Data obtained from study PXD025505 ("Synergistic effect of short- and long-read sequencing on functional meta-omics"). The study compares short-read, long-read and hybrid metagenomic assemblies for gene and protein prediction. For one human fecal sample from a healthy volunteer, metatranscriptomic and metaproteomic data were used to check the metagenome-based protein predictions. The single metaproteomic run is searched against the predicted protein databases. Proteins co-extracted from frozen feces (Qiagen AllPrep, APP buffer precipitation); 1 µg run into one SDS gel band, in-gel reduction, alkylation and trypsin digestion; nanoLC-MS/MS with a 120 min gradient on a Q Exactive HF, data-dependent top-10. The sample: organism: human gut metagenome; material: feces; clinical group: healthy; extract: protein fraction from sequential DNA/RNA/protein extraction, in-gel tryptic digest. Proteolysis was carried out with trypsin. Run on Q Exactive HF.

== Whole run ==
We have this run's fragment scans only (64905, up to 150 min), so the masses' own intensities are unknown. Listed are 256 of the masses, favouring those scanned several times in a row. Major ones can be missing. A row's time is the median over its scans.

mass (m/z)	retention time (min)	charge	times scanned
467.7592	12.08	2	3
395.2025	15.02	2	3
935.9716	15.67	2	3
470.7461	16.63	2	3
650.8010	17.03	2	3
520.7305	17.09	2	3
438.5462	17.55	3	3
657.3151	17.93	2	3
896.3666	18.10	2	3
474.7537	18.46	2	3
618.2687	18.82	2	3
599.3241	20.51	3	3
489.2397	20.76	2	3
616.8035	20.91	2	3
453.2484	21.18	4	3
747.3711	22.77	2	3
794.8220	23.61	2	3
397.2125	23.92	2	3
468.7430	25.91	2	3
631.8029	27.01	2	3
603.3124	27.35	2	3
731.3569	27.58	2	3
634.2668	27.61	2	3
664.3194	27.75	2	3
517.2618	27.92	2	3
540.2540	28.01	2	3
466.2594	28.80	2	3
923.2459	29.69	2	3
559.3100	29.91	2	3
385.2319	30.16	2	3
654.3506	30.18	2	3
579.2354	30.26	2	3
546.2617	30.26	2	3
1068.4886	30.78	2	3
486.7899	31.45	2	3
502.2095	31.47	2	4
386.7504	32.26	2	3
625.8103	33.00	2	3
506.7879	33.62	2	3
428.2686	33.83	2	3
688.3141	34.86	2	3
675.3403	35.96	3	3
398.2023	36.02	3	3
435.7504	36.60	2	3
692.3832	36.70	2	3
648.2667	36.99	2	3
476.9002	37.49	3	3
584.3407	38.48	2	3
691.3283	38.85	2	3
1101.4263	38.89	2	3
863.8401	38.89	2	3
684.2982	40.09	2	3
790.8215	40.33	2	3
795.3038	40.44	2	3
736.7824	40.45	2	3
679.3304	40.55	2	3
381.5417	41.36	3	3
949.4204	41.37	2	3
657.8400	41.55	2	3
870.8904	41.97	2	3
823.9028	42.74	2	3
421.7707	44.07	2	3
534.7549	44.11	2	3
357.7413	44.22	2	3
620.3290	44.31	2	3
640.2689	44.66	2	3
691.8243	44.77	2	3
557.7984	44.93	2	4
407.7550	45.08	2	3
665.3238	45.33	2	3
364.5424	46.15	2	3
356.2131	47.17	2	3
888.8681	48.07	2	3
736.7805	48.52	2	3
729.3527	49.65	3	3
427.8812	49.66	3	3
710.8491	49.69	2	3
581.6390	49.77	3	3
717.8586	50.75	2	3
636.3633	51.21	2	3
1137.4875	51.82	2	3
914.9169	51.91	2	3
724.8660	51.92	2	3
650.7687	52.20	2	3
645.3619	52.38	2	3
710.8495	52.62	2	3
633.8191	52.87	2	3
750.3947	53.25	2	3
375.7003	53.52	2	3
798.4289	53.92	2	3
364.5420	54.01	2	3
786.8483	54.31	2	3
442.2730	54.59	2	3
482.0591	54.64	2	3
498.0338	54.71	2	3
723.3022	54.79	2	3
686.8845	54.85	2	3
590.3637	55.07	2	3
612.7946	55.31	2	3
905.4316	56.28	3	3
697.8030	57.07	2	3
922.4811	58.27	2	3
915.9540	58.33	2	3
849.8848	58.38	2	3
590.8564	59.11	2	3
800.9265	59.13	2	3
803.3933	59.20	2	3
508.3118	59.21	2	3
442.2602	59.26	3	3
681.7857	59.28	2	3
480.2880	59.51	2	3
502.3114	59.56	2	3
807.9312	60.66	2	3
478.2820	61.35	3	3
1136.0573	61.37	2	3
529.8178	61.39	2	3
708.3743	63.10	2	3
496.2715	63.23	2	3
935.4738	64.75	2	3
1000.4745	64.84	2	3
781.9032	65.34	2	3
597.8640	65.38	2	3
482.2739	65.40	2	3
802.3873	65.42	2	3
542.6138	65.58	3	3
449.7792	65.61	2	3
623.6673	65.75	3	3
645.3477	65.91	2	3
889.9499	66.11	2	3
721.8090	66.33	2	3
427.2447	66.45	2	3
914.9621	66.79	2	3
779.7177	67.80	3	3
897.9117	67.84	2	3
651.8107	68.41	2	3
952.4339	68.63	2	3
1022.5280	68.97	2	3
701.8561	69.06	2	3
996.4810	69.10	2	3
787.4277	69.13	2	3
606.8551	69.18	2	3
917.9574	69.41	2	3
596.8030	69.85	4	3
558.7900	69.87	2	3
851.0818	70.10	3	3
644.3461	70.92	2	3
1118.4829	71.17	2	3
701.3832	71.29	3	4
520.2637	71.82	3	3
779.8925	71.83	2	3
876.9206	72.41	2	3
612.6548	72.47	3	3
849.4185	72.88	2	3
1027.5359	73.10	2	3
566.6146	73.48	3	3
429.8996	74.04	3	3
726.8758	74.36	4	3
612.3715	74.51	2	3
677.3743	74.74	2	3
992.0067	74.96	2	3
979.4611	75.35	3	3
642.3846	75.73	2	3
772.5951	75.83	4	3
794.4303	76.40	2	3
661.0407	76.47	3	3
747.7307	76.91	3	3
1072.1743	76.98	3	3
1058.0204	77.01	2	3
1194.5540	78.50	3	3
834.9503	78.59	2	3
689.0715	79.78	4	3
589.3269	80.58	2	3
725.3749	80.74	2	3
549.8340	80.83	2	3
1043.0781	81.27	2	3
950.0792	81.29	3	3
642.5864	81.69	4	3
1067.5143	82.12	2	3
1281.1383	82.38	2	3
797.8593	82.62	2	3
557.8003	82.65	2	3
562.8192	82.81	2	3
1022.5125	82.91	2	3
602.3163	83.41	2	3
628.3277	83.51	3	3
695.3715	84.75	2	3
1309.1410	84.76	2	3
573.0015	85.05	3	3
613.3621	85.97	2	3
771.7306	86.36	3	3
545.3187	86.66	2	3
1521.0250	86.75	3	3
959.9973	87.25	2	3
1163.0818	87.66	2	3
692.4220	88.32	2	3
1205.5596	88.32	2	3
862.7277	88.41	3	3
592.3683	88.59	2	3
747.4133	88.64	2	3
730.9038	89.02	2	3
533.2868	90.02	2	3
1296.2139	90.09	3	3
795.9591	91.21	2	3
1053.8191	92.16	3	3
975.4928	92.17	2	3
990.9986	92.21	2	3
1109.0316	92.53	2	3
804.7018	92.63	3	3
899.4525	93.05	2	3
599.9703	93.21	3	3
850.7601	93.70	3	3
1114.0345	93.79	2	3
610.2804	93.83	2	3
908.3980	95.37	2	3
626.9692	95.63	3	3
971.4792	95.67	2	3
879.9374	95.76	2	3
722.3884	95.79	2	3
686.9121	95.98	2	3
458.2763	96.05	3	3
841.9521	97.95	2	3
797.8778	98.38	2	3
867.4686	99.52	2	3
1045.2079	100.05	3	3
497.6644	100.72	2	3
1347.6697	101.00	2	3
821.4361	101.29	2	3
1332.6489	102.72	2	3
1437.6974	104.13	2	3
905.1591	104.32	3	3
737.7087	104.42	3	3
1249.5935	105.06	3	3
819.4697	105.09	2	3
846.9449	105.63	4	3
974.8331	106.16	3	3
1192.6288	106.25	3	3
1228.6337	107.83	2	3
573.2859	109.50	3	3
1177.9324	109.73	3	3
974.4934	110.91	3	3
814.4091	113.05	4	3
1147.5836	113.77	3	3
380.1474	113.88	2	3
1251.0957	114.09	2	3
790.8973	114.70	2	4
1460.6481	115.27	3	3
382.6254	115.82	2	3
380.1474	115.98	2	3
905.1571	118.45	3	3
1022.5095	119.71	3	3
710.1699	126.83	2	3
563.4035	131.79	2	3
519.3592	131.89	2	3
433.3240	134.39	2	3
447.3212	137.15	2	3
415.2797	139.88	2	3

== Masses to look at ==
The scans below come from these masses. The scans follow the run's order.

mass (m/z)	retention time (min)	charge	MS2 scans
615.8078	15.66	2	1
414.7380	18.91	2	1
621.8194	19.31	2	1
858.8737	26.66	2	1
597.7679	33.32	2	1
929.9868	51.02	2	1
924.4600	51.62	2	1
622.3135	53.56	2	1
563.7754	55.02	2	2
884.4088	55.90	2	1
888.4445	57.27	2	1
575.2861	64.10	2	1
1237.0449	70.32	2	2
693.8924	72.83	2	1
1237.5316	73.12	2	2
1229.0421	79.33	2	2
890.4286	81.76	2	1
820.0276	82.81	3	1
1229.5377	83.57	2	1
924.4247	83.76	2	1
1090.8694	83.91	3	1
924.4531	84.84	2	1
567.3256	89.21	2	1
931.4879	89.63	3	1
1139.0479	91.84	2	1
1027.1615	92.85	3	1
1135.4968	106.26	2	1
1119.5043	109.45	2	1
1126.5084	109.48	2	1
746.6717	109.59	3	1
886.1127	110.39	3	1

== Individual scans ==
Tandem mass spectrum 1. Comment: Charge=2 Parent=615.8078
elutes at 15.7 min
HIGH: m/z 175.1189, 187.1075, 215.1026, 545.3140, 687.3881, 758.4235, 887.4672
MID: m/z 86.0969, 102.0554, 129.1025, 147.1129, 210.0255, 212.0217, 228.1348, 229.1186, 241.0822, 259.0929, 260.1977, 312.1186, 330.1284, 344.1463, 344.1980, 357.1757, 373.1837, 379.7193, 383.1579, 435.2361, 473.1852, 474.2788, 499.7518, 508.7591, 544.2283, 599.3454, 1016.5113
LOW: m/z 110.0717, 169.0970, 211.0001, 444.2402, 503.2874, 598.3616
Peptide: DVEEAAAAGNKR
Est. probability: 0.99
Peaks accounted for: [(102.0554, "imm. E"), (175.1189, "y1"), (187.1075, "a2"), (215.1026, "b2"), (229.1186, "internal-VE"), (241.0822, "internal-EE-H2O"), (259.0929, "internal-EE"), (312.1186, "internal-EEA-H2O"), (330.1284, "internal-EEA"), (344.1463, "b3"), (344.1980, "y7++"), (379.7193, "y8++"), (435.2361, "y9-H2O++"), (444.2402, "y9++"), (473.1852, "b4"), (474.2788, "y4"), (499.7518, "y10-H2O++"), (508.7591, "y10++"), (544.2283, "b5"), (545.3140, "y5"), (687.3881, "y7"), (758.4235, "y8"), (887.4672, "y9"), (1016.5113, "y10")]

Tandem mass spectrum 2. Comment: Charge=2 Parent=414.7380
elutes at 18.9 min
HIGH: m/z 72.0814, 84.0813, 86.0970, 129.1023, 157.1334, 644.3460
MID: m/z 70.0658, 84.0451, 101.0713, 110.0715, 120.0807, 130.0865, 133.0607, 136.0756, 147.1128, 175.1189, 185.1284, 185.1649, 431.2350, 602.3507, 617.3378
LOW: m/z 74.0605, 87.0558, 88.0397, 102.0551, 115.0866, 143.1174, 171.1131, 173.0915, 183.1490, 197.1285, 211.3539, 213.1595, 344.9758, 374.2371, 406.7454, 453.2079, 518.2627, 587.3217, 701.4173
Peptide: ALGGVNAAR
Est. probability: 0.99
Peaks accounted for: [(72.0814, "imm. V"), (86.0970, "imm. L/I"), (87.0558, "imm. N"), (143.1174, "internal-LG-CO"), (157.1334, "a2"), (171.1131, "internal-LG"), (175.1189, "y1"), (185.1284, "b2"), (431.2350, "y4"), (587.3217, "y6"), (644.3460, "y7")]

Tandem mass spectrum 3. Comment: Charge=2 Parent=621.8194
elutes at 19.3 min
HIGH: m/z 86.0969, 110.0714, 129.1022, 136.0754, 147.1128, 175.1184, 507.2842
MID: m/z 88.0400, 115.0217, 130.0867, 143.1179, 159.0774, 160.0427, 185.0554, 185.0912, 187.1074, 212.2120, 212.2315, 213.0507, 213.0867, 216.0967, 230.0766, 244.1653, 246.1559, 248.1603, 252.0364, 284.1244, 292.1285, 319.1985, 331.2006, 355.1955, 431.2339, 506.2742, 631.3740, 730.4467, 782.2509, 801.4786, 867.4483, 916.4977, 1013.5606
Peptide: DNPDAVKENIK
Est. probability: 0.99
Peaks accounted for: [(86.0969, "imm. L/I"), (88.0400, "a1"), (129.1022, "y1-H2O"), (130.0867, "y1-NH3"), (147.1128, "y1"), (185.0912, "internal-PD-CO"), (213.0507, "b2-NH3"), (213.0867, "internal-PD"), (230.0766, "b2"), (284.1244, "internal-PDA"), (507.2842, "y9++"), (631.3740, "y5"), (730.4467, "y6"), (801.4786, "y7"), (916.4977, "y8"), (1013.5606, "y9")]

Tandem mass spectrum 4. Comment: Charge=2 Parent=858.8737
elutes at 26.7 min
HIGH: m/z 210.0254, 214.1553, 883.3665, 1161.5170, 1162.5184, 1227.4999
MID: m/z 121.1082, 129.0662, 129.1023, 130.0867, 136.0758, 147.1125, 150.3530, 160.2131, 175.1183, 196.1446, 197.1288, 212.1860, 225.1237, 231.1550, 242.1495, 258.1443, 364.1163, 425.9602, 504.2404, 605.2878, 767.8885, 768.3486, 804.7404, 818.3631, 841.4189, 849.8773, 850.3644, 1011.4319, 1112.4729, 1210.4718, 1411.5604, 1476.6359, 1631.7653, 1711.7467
Peptide: QITM(+15.99)DTQDYTNNEK
Est. probability: 0.99
Peaks accounted for: [(129.1023, "y1-H2O"), (130.0867, "y1-NH3"), (136.0758, "imm. Y"), (147.1125, "y1"), (214.1553, "a2"), (225.1237, "b2-NH3"), (242.1495, "b2"), (258.1443, "y2-H2O"), (364.1163, "internal-TM(+15.99)D"), (504.2404, "y4"), (605.2878, "y5"), (768.3486, "y6"), (849.8773, "parent-H2O++"), (850.3644, "parent-NH3++"), (883.3665, "y7"), (1011.4319, "y8"), (1210.4718, "y10-NH3"), (1227.4999, "y10")]

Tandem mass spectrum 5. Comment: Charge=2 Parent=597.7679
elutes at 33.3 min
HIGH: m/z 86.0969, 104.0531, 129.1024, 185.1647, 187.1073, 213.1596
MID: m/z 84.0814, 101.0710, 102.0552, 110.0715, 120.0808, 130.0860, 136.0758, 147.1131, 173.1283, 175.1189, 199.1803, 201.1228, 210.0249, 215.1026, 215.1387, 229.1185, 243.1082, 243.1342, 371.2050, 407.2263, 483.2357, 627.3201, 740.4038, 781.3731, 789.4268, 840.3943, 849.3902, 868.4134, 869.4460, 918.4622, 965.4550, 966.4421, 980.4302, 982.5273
Peptide: DVMTDSDGNLK
Est. probability: 0.90
Peaks accounted for: [(84.0814, "imm. K-NH3"), (86.0969, "imm. L/I"), (104.0531, "imm. M"), (129.1024, "y1-H2O"), (130.0860, "y1-NH3"), (147.1131, "y1"), (187.1073, "a2"), (215.1026, "b2"), (849.3902, "y8"), (980.4302, "y9")]
Probably mixed in: VIIELNAAHSK (2+), giving b2 213.1596, y3 371.2050, y6 627.3201, y7 740.4038, y8 869.4460, y9 982.5273

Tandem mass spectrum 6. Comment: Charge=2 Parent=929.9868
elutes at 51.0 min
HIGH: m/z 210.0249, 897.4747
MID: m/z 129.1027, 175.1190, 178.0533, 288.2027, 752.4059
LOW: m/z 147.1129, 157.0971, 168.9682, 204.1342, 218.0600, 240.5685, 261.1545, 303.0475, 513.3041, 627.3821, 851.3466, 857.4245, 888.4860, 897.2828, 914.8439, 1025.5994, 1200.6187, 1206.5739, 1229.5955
Peptide: no peptide assigned

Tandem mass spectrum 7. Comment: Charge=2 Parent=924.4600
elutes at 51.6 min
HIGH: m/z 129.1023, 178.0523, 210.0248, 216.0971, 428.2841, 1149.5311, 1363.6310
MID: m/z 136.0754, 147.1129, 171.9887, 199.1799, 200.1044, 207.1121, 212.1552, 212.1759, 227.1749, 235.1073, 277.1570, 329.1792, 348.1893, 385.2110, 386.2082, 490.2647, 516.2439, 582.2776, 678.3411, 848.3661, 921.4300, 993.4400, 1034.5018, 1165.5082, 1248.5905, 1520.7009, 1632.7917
Peptide: SQLGVDVDIENSTSQQK
Est. probability: 0.90
Peaks accounted for: [(129.1023, "y1-H2O"), (147.1129, "y1"), (216.0971, "b2"), (329.1792, "b3"), (386.2082, "b4"), (490.2647, "y4"), (582.2776, "b6-H2O"), (678.3411, "y6"), (921.4300, "y8"), (1034.5018, "y9"), (1149.5311, "y10"), (1248.5905, "y11"), (1363.6310, "y12"), (1632.7917, "y15")]

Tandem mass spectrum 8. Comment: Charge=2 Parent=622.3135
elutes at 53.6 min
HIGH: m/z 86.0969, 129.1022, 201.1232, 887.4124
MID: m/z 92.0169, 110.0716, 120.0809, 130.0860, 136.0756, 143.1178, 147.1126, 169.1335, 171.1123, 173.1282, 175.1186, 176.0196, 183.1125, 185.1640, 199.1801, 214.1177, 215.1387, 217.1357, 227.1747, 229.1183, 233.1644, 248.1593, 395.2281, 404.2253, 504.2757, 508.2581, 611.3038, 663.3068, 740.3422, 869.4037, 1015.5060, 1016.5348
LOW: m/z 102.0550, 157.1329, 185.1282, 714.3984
Peptide: DLKFETDFTK
Est. probability: 0.99
Peaks accounted for: [(86.0969, "imm. L/I"), (102.0550, "imm. E"), (120.0809, "imm. F"), (129.1022, "y1-H2O"), (130.0860, "y1-NH3"), (147.1126, "y1"), (201.1232, "a2"), (229.1183, "b2"), (248.1593, "y2"), (395.2281, "y3"), (504.2757, "b4"), (508.2581, "y8++"), (611.3038, "y5"), (740.3422, "y6"), (869.4037, "y7-H2O"), (887.4124, "y7"), (1015.5060, "y8")]

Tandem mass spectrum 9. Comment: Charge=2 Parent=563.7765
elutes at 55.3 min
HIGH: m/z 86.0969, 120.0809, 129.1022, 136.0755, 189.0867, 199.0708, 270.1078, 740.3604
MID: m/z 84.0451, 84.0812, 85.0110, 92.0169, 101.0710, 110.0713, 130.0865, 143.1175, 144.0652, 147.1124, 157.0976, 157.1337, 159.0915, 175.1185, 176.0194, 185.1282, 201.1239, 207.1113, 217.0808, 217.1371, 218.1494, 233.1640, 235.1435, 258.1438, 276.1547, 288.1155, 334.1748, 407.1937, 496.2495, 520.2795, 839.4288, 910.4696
Peptide: DTAVGYLMEK
Est. probability: 0.99
Peaks accounted for: [(84.0451, "imm. E-H2O"), (84.0812, "imm. K-NH3"), (86.0969, "imm. L/I"), (129.1022, "y1-H2O"), (130.0865, "y1-NH3"), (136.0755, "imm. Y"), (147.1124, "y1"), (157.0976, "internal-VG"), (189.0867, "a2"), (199.0708, "b2-H2O"), (217.0808, "b2"), (258.1438, "y2-H2O"), (270.1078, "b3-H2O"), (276.1547, "y2"), (288.1155, "b3"), (334.1748, "internal-GYL"), (407.1937, "y3"), (520.2795, "y4"), (740.3604, "y6"), (839.4288, "y7"), (910.4696, "y8")]

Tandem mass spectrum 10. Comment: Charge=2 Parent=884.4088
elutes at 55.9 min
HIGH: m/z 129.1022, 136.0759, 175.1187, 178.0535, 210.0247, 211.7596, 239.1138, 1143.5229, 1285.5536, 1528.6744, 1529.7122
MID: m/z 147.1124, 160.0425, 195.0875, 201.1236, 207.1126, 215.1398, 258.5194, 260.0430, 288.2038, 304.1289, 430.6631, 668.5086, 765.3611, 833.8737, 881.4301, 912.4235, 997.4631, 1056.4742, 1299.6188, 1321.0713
Peptide: THNDGVFDAYTEEIR with an M+1 precursor
Est. probability: 0.90
Peaks accounted for: [(136.0759, "imm. Y"), (175.1187, "y1"), (239.1138, "b2"), (288.2038, "y2"), (881.4301, "y7"), (1143.5229, "y9"), (1299.6188, "y11"), (1528.6744, "y13")]

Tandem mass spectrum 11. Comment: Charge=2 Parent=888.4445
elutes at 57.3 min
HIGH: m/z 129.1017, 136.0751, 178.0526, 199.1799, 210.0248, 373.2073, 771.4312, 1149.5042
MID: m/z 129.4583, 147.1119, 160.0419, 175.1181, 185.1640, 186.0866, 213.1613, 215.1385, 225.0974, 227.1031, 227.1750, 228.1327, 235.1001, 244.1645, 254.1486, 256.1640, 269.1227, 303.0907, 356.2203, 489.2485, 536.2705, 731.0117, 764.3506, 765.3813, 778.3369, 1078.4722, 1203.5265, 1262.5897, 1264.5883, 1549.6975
Peptide: LLESAIANAENNYPEK
Est. probability: 0.99
Peaks accounted for: [(129.1017, "y1-H2O"), (136.0751, "imm. Y"), (147.1119, "y1"), (186.0866, "internal-AN"), (199.1799, "a2"), (227.1031, "internal-PE"), (227.1750, "b2"), (256.1640, "internal-AIA"), (356.2203, "b3"), (373.2073, "y3"), (536.2705, "y4"), (764.3506, "y6"), (1078.4722, "y9"), (1149.5042, "y10"), (1262.5897, "y11"), (1549.6975, "y14")]

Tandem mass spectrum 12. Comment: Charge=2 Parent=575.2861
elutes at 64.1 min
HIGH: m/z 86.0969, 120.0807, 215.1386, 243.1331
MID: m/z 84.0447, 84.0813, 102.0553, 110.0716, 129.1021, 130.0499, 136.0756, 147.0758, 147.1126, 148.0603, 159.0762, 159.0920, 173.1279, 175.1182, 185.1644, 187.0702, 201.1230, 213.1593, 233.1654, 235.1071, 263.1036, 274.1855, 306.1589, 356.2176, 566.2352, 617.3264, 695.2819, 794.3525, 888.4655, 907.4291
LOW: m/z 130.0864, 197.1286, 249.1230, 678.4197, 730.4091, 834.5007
Peptide: LELVEMEMR
Est. probability: 0.99
Peaks accounted for: [(84.0447, "imm. E-H2O"), (86.0969, "imm. L/I"), (102.0553, "imm. E"), (175.1182, "y1"), (185.1644, "internal-LV-CO"), (213.1593, "internal-LV"), (215.1386, "a2"), (243.1331, "b2"), (306.1589, "y2"), (356.2176, "b3"), (566.2352, "y4"), (695.2819, "y5"), (794.3525, "y6"), (907.4291, "y7")]

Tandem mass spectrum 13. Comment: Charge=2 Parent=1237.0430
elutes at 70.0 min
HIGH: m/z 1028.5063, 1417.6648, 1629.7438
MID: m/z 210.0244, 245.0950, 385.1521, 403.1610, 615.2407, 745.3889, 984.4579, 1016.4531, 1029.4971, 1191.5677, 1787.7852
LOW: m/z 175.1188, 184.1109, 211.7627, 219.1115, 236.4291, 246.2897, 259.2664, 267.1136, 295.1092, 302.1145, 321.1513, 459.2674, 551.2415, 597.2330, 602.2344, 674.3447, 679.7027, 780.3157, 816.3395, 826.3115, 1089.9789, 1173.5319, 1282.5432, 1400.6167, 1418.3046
Peptide: YMFPM(+15.99)GTPDPEYPADASQNGIR
Est. probability: 0.99
Peaks accounted for: [(175.1188, "y1"), (245.0950, "internal-PM(+15.99)"), (267.1136, "a2"), (295.1092, "b2"), (302.1145, "internal-PM(+15.99)G"), (403.1610, "internal-PM(+15.99)GT"), (459.2674, "y4"), (615.2407, "internal-PM(+15.99)GTPD"), (674.3447, "y6"), (745.3889, "y7"), (826.3115, "b7-H2O"), (984.4579, "y19-CH4SO++"), (1016.4531, "y19++"), (1028.5063, "y10"), (1089.9789, "y20++"), (1191.5677, "y11"), (1400.6167, "y13-NH3"), (1417.6648, "y13"), (1629.7438, "y15"), (1787.7852, "y17")]

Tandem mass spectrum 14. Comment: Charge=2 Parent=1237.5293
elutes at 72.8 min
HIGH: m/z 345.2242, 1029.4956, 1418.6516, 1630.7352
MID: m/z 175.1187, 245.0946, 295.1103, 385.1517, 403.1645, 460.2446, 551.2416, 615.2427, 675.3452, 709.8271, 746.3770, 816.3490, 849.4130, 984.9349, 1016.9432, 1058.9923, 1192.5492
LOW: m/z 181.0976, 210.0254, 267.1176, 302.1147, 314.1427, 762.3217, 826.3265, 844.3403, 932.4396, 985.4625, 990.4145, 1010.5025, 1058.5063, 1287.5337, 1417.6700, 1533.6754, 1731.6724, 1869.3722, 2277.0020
Compared with scan 13, this peptide measures about 0.97 Da heavier. The peaks in common include that scan's b2 and y1. Moved by the same mass: that scan's y4 to 460.2446, y7 to 746.3770, y10 to 1029.4956, y11 to 1192.5492, y13 to 1418.6516.
Peptide: YMFPM(+15.99)GTPDPEYPADASQN(+0.98)GIR
Est. probability: 0.98
Peaks accounted for: [(175.1187, "y1"), (245.0946, "internal-PM(+15.99)"), (267.1176, "a2"), (295.1103, "b2"), (302.1147, "internal-PM(+15.99)G"), (345.2242, "y3"), (403.1645, "internal-PM(+15.99)GT"), (460.2446, "y4"), (615.2427, "internal-PM(+15.99)GTPD"), (675.3452, "y6"), (709.8271, "y13++"), (746.3770, "y7"), (826.3265, "b7-H2O"), (844.3403, "b7"), (932.4396, "y9"), (1016.9432, "y19++"), (1029.4956, "y10"), (1192.5492, "y11"), (1418.6516, "y13"), (1533.6754, "y14"), (1630.7352, "y15")]

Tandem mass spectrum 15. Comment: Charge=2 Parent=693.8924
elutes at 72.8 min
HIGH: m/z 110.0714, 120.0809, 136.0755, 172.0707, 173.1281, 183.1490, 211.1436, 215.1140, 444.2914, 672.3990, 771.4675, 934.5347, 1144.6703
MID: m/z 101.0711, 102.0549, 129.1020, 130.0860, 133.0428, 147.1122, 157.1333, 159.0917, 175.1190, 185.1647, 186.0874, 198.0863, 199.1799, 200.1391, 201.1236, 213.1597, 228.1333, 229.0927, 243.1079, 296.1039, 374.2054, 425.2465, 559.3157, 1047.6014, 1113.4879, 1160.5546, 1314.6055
Peptide: GGGAPIYVIDGVIR
Est. probability: 0.99
Peaks accounted for: [(136.0755, "imm. Y"), (172.0707, "b3"), (175.1190, "y1"), (183.1490, "internal-PI-CO"), (185.1647, "internal-VI-CO"), (186.0874, "internal-GGA"), (211.1436, "internal-PI"), (213.1597, "internal-VI"), (215.1140, "a4"), (243.1079, "b4"), (374.2054, "internal-PIY"), (444.2914, "y4"), (559.3157, "y5"), (672.3990, "y6"), (771.4675, "y7"), (934.5347, "y8"), (1047.6014, "y9"), (1144.6703, "y10")]

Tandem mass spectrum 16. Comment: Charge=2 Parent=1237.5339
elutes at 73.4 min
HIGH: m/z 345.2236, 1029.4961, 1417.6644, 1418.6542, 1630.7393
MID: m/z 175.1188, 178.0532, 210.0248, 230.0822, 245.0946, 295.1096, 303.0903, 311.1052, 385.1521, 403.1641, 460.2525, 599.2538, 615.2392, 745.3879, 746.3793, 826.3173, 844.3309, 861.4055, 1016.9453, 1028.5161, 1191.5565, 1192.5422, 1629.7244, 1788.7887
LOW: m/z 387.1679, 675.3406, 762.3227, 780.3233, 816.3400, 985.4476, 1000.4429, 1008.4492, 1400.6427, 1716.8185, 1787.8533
The same precursor as scan 14. Recurring here: scan 14's y4, y6, y7, y10, y11, y13, y15 and y19++.
Peptide: YMFPM(+15.99)GTPDPEYPADASQN(+0.98)GIR
Est. probability: 0.80
Other candidates: YM(+15.99)FPMGTPDPEYPADASQN(+0.98)GIR (prob. 0.15)
These differ only in where the modification sits.
Peaks accounted for (top candidate): [(175.1188, "y1"), (245.0946, "internal-PM(+15.99)"), (295.1096, "b2"), (345.2236, "y3"), (403.1641, "internal-PM(+15.99)GT"), (460.2525, "y4"), (615.2392, "internal-PM(+15.99)GTPD"), (675.3406, "y6"), (746.3793, "y7"), (816.3400, "a7"), (826.3173, "b7-H2O"), (844.3309, "b7"), (861.4055, "y8"), (1016.9453, "y19++"), (1029.4961, "y10"), (1192.5422, "y11"), (1400.6427, "y13-H2O"), (1418.6542, "y13"), (1630.7393, "y15"), (1788.7887, "y17")]

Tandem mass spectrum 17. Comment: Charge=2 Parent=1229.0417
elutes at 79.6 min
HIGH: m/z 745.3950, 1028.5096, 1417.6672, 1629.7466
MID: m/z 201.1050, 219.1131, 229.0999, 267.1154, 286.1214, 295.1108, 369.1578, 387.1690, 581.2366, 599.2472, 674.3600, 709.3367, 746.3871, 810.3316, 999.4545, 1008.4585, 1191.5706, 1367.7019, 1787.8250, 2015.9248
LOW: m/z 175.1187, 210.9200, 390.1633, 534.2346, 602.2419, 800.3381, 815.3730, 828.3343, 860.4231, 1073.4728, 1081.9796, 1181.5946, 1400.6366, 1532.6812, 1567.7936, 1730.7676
Compared with scan 13, this peptide measures about 16.00 Da lighter. The peaks in common include scan 13's b2, y1, y6, y7, y10, y11, y13 and y15. Moved by the same mass, divided by the ion's charge: scan 13's y19++ to 1008.4585, y20++ to 1081.9796.
Peptide: YMFPMGTPDPEYPADASQNGIR
Est. probability: 0.99
Peaks accounted for: [(175.1187, "y1"), (201.1050, "internal-PM-CO"), (229.0999, "internal-PM"), (267.1154, "a2"), (286.1214, "internal-PMG"), (295.1108, "b2"), (387.1690, "internal-PMGT"), (390.1633, "internal-PEY"), (599.2472, "internal-PMGTPD"), (602.2419, "internal-PDPEY"), (674.3600, "y6"), (709.3367, "y13++"), (745.3950, "y7"), (810.3316, "b7-H2O"), (815.3730, "y15++"), (828.3343, "b7"), (860.4231, "y8"), (999.4545, "y19-H2O++"), (1008.4585, "y19++"), (1028.5096, "y10"), (1073.4728, "y20-NH3++"), (1081.9796, "y20++"), (1191.5706, "y11"), (1400.6366, "y13-NH3"), (1417.6672, "y13"), (1532.6812, "y14"), (1629.7466, "y15"), (1730.7676, "y16"), (1787.8250, "y17"), (2015.9248, "y19")]

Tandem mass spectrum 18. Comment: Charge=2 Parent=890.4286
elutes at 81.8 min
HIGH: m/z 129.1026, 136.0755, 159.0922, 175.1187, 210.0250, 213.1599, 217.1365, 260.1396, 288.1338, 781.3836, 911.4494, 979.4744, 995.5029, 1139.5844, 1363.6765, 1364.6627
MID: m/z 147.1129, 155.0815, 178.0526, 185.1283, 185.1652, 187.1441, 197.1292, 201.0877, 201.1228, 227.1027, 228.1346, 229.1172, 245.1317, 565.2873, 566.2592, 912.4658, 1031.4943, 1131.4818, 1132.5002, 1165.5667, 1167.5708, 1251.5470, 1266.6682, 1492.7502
Peptide: TWEPGDVTIAFDSSVR
Est. probability: 0.70
Other candidates: something unlisted (prob. 0.30)
Peaks accounted for: [(159.0922, "imm. W"), (175.1187, "y1"), (260.1396, "a2"), (288.1338, "b2"), (781.3836, "y7"), (995.5029, "y9"), (1363.6765, "y13"), (1492.7502, "y14")]

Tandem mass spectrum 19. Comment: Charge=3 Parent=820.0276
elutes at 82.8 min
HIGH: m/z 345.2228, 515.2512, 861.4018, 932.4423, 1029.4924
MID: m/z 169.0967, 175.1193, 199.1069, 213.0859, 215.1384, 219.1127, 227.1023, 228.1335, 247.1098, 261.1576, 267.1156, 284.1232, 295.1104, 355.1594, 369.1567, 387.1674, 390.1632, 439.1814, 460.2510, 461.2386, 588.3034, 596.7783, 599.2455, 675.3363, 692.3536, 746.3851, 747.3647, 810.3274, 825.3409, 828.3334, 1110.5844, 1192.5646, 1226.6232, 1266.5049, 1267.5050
Against scan 17, this peptide measures about 0.99 Da heavier. Shared peaks include that scan's b2, b7 and y1. Shifted by that mass: that scan's y6 to 675.3363, y7 to 746.3851, y8 to 861.4018, y10 to 1029.4924, y11 to 1192.5646.
Peptide: YMFPMGTPDPEYPADASQN(+0.98)GIR
Est. probability: 0.99
Peaks accounted for: [(169.0967, "internal-PA"), (175.1193, "y1"), (199.1069, "internal-TP"), (213.0859, "internal-PD"), (227.1023, "internal-PE"), (267.1156, "a2"), (284.1232, "internal-PAD"), (295.1104, "b2"), (345.2228, "y3"), (355.1594, "internal-PADA"), (387.1674, "internal-PMGT"), (390.1632, "internal-PEY"), (439.1814, "internal-PDPE"), (460.2510, "y4"), (515.2512, "y10++"), (588.3034, "y5"), (596.7783, "y11++"), (599.2455, "internal-PMGTPD"), (675.3363, "y6"), (746.3851, "y7"), (810.3274, "b7-H2O"), (828.3334, "b7"), (861.4018, "y8"), (932.4423, "y9"), (1029.4924, "y10"), (1192.5646, "y11"), (1266.5049, "b11"), (1267.5050, "b11 13C")]

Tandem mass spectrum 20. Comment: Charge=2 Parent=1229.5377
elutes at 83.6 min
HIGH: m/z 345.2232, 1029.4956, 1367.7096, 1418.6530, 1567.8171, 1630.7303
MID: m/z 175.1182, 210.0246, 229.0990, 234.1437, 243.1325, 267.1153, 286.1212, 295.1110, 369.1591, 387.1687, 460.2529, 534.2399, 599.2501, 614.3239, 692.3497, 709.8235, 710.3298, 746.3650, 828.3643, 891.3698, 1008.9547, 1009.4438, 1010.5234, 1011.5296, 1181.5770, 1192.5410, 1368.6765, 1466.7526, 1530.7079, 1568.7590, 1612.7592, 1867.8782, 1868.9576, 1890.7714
The same neutral mass as scan 19, in a different charge state. Shared peaks include scan 19's b2, y1, y3, y4, y10 and y11.
Peptide: YMFPMGTPDPEYPADASQN(+0.98)GIR
Est. probability: 0.90
Peaks accounted for: [(175.1182, "y1"), (229.0990, "internal-PM"), (267.1153, "a2"), (286.1212, "internal-PMG"), (295.1110, "b2"), (345.2232, "y3"), (387.1687, "internal-PMGT"), (460.2529, "y4"), (599.2501, "internal-PMGTPD"), (709.8235, "y13++"), (710.3298, "y13++ 13C"), (1008.9547, "y19++"), (1029.4956, "y10"), (1192.5410, "y11"), (1418.6530, "y13"), (1630.7303, "y15")]

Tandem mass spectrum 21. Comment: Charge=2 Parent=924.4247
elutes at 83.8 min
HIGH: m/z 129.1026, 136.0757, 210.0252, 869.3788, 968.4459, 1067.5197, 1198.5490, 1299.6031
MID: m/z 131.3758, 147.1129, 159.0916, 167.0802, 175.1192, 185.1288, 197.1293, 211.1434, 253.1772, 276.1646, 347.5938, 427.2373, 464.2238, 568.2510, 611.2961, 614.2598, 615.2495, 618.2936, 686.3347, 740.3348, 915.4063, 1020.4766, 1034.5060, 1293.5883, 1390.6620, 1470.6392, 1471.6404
Peptide: FGTAGN(+0.98)TMVVEEFMTGR
Est. probability: 0.70
Other candidates: FGTAGNTMVVEEFMTGR with an M+1 precursor (prob. 0.20)
The 1 Da shift has two readings: isotope or deamidation.
Peaks accounted for (top candidate): [(175.1192, "y1"), (464.2238, "y4"), (611.2961, "y5"), (740.3348, "y6"), (869.3788, "y7"), (915.4063, "parent-H2O++"), (968.4459, "y8"), (1067.5197, "y9"), (1198.5490, "y10"), (1299.6031, "y11"), (1471.6404, "y13")]

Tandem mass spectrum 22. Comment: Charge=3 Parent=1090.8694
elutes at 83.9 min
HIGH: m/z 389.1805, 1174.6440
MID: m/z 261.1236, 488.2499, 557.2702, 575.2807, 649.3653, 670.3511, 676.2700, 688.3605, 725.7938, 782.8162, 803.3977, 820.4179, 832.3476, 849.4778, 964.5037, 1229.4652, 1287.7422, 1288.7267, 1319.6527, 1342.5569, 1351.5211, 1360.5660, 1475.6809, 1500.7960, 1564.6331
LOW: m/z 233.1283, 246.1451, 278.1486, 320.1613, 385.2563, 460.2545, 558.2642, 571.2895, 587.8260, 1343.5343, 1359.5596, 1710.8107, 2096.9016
Peptide: GYVPADENREYC(+57.02)TDVNVIPIDSIYTPIR with an M+1 precursor
Est. probability: 0.75
Other candidates: GYVPADENREYC(+57.02)TDVN(+0.98)VIPIDSIYTPIR (prob. 0.05); GYVPADEN(+0.98)REYC(+57.02)TDVNVIPIDSIYTPIR (prob. 0.05)
The 1 Da shift has two readings: isotope or deamidation.
Peaks accounted for (top candidate): [(320.1613, "b3"), (385.2563, "y3"), (460.2545, "a5"), (488.2499, "b5"), (587.8260, "y10++"), (649.3653, "y5"), (849.4778, "y7"), (964.5037, "y8"), (1174.6440, "y10"), (1287.7422, "y11")]

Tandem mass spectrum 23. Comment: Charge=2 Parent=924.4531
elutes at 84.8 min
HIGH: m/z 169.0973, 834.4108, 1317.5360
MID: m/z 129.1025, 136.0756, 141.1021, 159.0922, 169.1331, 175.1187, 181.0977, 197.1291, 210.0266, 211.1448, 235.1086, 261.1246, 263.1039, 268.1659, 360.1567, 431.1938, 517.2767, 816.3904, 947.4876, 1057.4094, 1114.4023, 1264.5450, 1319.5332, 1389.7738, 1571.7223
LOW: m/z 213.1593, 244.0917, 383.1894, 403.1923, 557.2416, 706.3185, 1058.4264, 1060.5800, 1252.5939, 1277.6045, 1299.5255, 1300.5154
Peptide: YQDSFFLIPGYGAQGGK
Est. probability: 0.90
Peaks accounted for: [(129.1025, "y1-H2O"), (136.0756, "imm. Y"), (268.1659, "internal-IPG"), (517.2767, "y6"), (834.4108, "y9"), (947.4876, "y10"), (1060.5800, "y11")]

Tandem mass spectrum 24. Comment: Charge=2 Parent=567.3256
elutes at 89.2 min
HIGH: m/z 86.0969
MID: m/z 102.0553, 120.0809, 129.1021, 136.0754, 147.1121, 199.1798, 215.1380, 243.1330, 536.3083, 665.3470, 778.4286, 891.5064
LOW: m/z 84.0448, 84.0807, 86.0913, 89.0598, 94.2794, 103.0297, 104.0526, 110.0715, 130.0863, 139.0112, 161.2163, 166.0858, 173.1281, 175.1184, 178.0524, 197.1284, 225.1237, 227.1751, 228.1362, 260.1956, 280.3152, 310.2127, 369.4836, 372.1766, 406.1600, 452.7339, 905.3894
Peptide: ELIIEEFIK
Est. probability: 0.95
Peaks accounted for: [(84.0448, "imm. E-H2O"), (84.0807, "imm. K-NH3"), (86.0969, "imm. L/I"), (102.0553, "a1"), (120.0809, "imm. F"), (129.1021, "y1-H2O"), (130.0863, "y1-NH3"), (147.1121, "y1"), (199.1798, "internal-LI-CO"), (215.1380, "a2"), (225.1237, "b2-H2O"), (227.1751, "internal-LI"), (243.1330, "b2"), (260.1956, "y2"), (372.1766, "internal-IEE"), (406.1600, "internal-EEF"), (536.3083, "y4"), (665.3470, "y5"), (778.4286, "y6"), (891.5064, "y7")]

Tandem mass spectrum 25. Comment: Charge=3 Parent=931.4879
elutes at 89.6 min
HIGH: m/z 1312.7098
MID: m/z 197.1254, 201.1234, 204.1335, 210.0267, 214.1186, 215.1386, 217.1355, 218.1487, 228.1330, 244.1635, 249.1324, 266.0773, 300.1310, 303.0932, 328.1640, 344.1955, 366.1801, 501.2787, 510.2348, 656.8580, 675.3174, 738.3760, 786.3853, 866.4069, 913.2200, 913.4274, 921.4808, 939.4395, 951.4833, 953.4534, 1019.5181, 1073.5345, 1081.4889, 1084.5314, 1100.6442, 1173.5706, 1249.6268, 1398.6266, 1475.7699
Peptide: VNNANIEPVFFAYPDNAELDAIVKK with an M+1 precursor
Est. probability: 0.85
Other candidates: something unlisted (prob. 0.15)
Peaks accounted for: [(214.1186, "b2"), (228.1330, "internal-NI"), (300.1310, "internal-NNA"), (328.1640, "b3"), (344.1955, "internal-PVF"), (366.1801, "internal-FFA"), (656.8580, "y12++"), (738.3760, "y13++"), (951.4833, "b9"), (1100.6442, "y10"), (1312.7098, "y12"), (1475.7699, "y13")]

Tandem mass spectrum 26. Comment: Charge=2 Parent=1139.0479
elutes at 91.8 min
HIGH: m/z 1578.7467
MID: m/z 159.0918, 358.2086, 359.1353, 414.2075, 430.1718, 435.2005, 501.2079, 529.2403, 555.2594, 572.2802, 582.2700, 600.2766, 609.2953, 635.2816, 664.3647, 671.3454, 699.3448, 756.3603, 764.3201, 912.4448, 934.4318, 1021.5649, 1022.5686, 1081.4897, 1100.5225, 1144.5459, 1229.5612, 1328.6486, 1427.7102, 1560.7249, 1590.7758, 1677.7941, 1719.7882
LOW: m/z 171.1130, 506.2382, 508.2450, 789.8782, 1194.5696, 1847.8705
Peptide: AVADGWVPGETLFGIEEAC(+57.02)QK
Est. probability: 0.99
Peaks accounted for: [(159.0918, "imm. W"), (171.1130, "b2"), (359.1353, "internal-DGW"), (430.1718, "internal-ADGW"), (435.2005, "y3"), (506.2382, "y4"), (572.2802, "a6"), (582.2700, "b6-H2O"), (600.2766, "b6"), (635.2816, "y5"), (671.3454, "a7"), (699.3448, "b7"), (764.3201, "y6"), (789.8782, "y14++"), (934.4318, "y8"), (1081.4897, "y9"), (1194.5696, "y10"), (1560.7249, "y14-H2O"), (1578.7467, "y14"), (1677.7941, "y15")]

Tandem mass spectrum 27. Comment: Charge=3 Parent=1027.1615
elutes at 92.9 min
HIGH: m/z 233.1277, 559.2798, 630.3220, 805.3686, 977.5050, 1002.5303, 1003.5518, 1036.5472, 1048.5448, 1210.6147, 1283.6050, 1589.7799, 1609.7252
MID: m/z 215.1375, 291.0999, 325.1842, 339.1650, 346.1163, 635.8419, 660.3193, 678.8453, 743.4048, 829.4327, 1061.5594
Peptide: EINVSDFVHTNITPYEGDASFLAGPTER
Est. probability: 0.90
Peaks accounted for: [(215.1375, "a2"), (339.1650, "b3-H2O"), (559.2798, "y5"), (630.3220, "y6"), (743.4048, "y7"), (805.3686, "b7"), (977.5050, "y9"), (1048.5448, "y10"), (1609.7252, "y15")]

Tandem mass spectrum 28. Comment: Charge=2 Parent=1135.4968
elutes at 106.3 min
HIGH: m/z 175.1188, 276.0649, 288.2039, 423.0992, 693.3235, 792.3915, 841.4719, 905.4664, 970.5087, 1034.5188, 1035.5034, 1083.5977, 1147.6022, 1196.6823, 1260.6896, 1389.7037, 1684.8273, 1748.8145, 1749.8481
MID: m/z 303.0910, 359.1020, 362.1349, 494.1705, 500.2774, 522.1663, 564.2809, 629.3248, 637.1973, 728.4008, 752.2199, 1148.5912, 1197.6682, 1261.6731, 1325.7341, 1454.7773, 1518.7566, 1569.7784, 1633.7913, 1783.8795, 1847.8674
Peptide: C(+57.02)DM(+15.99)VDDEELLELVEM(+15.99)EIR
Est. probability: 0.99
Peaks accounted for: [(175.1188, "y1"), (276.0649, "b2"), (288.2039, "y2"), (359.1020, "b3-CH4SO"), (362.1349, "internal-DM(+15.99)V"), (423.0992, "b3"), (494.1705, "a4"), (522.1663, "b4"), (564.2809, "y4"), (629.3248, "y5-CH4SO"), (637.1973, "b5"), (693.3235, "y5"), (752.2199, "b6"), (792.3915, "y6"), (841.4719, "y7-CH4SO"), (905.4664, "y7"), (1034.5188, "y8"), (1083.5977, "y9-CH4SO"), (1147.6022, "y9"), (1196.6823, "y10-CH4SO"), (1260.6896, "y10"), (1325.7341, "y11-CH4SO"), (1389.7037, "y11"), (1454.7773, "y12-CH4SO"), (1518.7566, "y12"), (1633.7913, "y13"), (1684.8273, "y14-CH4SO"), (1748.8145, "y14"), (1847.8674, "y15")]

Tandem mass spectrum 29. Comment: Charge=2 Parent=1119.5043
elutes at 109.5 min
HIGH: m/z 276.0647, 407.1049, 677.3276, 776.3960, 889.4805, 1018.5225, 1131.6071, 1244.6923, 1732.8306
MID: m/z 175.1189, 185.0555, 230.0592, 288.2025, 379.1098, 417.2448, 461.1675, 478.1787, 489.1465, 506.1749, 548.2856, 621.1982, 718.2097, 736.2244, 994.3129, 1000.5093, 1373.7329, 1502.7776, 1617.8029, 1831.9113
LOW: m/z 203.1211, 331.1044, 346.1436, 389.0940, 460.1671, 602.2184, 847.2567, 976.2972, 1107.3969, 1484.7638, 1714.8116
Against scan 28, the neutral mass is about 31.98 Da lighter. Recurring here: scan 28's b2, y1 and y2.
Peptide: C(+57.02)DMVDDEELLELVEMEIR
Est. probability: 0.99
Peaks accounted for: [(175.1189, "y1"), (276.0647, "b2"), (288.2025, "y2"), (346.1436, "internal-DMV"), (379.1098, "a3"), (389.0940, "b3-H2O"), (407.1049, "b3"), (417.2448, "y3"), (461.1675, "internal-DMVD"), (478.1787, "a4"), (489.1465, "internal-DDEE"), (506.1749, "b4"), (548.2856, "y4"), (621.1982, "b5"), (677.3276, "y5"), (718.2097, "b6-H2O"), (736.2244, "b6"), (776.3960, "y6"), (847.2567, "b7-H2O"), (889.4805, "y7"), (976.2972, "b8-H2O"), (994.3129, "b8"), (1000.5093, "y8-H2O"), (1018.5225, "y8"), (1107.3969, "b9"), (1131.6071, "y9"), (1244.6923, "y10"), (1373.7329, "y11"), (1484.7638, "y12-H2O"), (1502.7776, "y12"), (1617.8029, "y13"), (1714.8116, "y14-H2O"), (1732.8306, "y14"), (1831.9113, "y15")]

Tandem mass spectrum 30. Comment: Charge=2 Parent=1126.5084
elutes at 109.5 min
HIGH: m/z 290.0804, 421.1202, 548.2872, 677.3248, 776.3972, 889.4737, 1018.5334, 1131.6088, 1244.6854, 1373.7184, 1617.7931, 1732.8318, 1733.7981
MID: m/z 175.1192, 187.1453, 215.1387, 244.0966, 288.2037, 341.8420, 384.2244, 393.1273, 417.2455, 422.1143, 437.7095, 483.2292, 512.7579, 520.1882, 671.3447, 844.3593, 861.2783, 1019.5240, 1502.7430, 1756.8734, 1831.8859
Peptide: unknown

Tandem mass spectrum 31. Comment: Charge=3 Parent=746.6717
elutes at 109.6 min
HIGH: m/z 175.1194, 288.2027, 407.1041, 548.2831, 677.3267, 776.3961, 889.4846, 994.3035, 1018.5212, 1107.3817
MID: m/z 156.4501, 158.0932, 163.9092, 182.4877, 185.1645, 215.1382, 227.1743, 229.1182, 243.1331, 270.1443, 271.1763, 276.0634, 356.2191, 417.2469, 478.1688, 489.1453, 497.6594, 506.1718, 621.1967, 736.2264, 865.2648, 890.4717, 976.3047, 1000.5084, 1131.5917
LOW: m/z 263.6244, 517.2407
Same neutral mass as scan 29, in a different charge state and at about the same time. Recurring here: that scan's y2, y3, y4, y5, y6, y7, y8 and y9.
Peptide: C(+57.02)DMVDDEELLELVEMEIR
Est. probability: 0.99
Peaks accounted for: [(158.0932, "y1-NH3"), (175.1194, "y1"), (215.1382, "internal-EL-CO"), (227.1743, "internal-LL"), (229.1182, "internal-VE"), (243.1331, "internal-EL"), (271.1763, "y2-NH3"), (276.0634, "b2"), (288.2027, "y2"), (356.2191, "internal-ELL"), (407.1041, "b3"), (417.2469, "y3"), (489.1453, "internal-DDEE"), (506.1718, "b4"), (548.2831, "y4"), (621.1967, "b5"), (677.3267, "y5"), (736.2264, "b6"), (776.3961, "y6"), (865.2648, "b7"), (889.4846, "y7"), (976.3047, "b8-H2O"), (994.3035, "b8"), (1000.5084, "y8-H2O"), (1018.5212, "y8"), (1107.3817, "b9"), (1131.5917, "y9")]

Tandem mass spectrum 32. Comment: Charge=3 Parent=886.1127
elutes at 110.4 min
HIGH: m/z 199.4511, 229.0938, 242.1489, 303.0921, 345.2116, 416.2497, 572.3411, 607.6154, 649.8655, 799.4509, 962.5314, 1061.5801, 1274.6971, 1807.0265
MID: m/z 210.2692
Peptide: NNFGDYAMNALGIAAAVYNLGVAPTK with an M+1 precursor
Est. probability: 0.80
Other candidates: NNFGDYAMN(+0.98)ALGIAAAVYNLGVAPTK (prob. 0.10)
The 1 Da shift has two readings: isotope or deamidation.
Peaks accounted for (top candidate): [(229.0938, "b2"), (242.1489, "internal-ALG"), (345.2116, "y3"), (416.2497, "y4"), (572.3411, "y6"), (962.5314, "y9"), (1061.5801, "y10"), (1274.6971, "y13")]

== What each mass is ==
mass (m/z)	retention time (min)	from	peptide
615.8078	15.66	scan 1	DVEEAAAAGNKR
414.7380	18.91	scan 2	ALGGVNAAR
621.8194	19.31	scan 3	DNPDAVKENIK
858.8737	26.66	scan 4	QITM(+15.99)DTQDYTNNEK
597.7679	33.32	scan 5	DVMTDSDGNLK
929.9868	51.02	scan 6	unlabelled
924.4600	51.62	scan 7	SQLGVDVDIENSTSQQK
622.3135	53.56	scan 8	DLKFETDFTK
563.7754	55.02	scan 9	DTAVGYLMEK
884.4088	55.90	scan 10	THNDGVFDAYTEEIR with an M+1 precursor
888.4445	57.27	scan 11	LLESAIANAENNYPEK
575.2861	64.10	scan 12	LELVEMEMR
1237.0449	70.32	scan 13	YMFPM(+15.99)GTPDPEYPADASQNGIR
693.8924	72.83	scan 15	GGGAPIYVIDGVIR
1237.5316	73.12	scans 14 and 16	YMFPM(+15.99)GTPDPEYPADASQN(+0.98)GIR
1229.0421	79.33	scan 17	YMFPMGTPDPEYPADASQNGIR
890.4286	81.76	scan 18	TWEPGDVTIAFDSSVR (uncertain)
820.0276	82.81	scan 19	YMFPMGTPDPEYPADASQN(+0.98)GIR
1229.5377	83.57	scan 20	YMFPMGTPDPEYPADASQN(+0.98)GIR
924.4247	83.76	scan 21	FGTAGN(+0.98)TMVVEEFMTGR (uncertain)
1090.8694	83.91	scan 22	GYVPADENREYC(+57.02)TDVNVIPIDSIYTPIR with an M+1 precursor (uncertain)
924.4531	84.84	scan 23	YQDSFFLIPGYGAQGGK
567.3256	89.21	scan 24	ELIIEEFIK
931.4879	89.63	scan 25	VNNANIEPVFFAYPDNAELDAIVKK with an M+1 precursor
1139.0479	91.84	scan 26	AVADGWVPGETLFGIEEAC(+57.02)QK
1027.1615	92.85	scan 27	EINVSDFVHTNITPYEGDASFLAGPTER
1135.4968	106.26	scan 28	C(+57.02)DM(+15.99)VDDEELLELVEM(+15.99)EIR
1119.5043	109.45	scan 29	C(+57.02)DMVDDEELLELVEMEIR
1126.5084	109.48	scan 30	unlabelled
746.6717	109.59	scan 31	C(+57.02)DMVDDEELLELVEMEIR
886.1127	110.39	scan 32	NNFGDYAMNALGIAAAVYNLGVAPTK with an M+1 precursor (uncertain)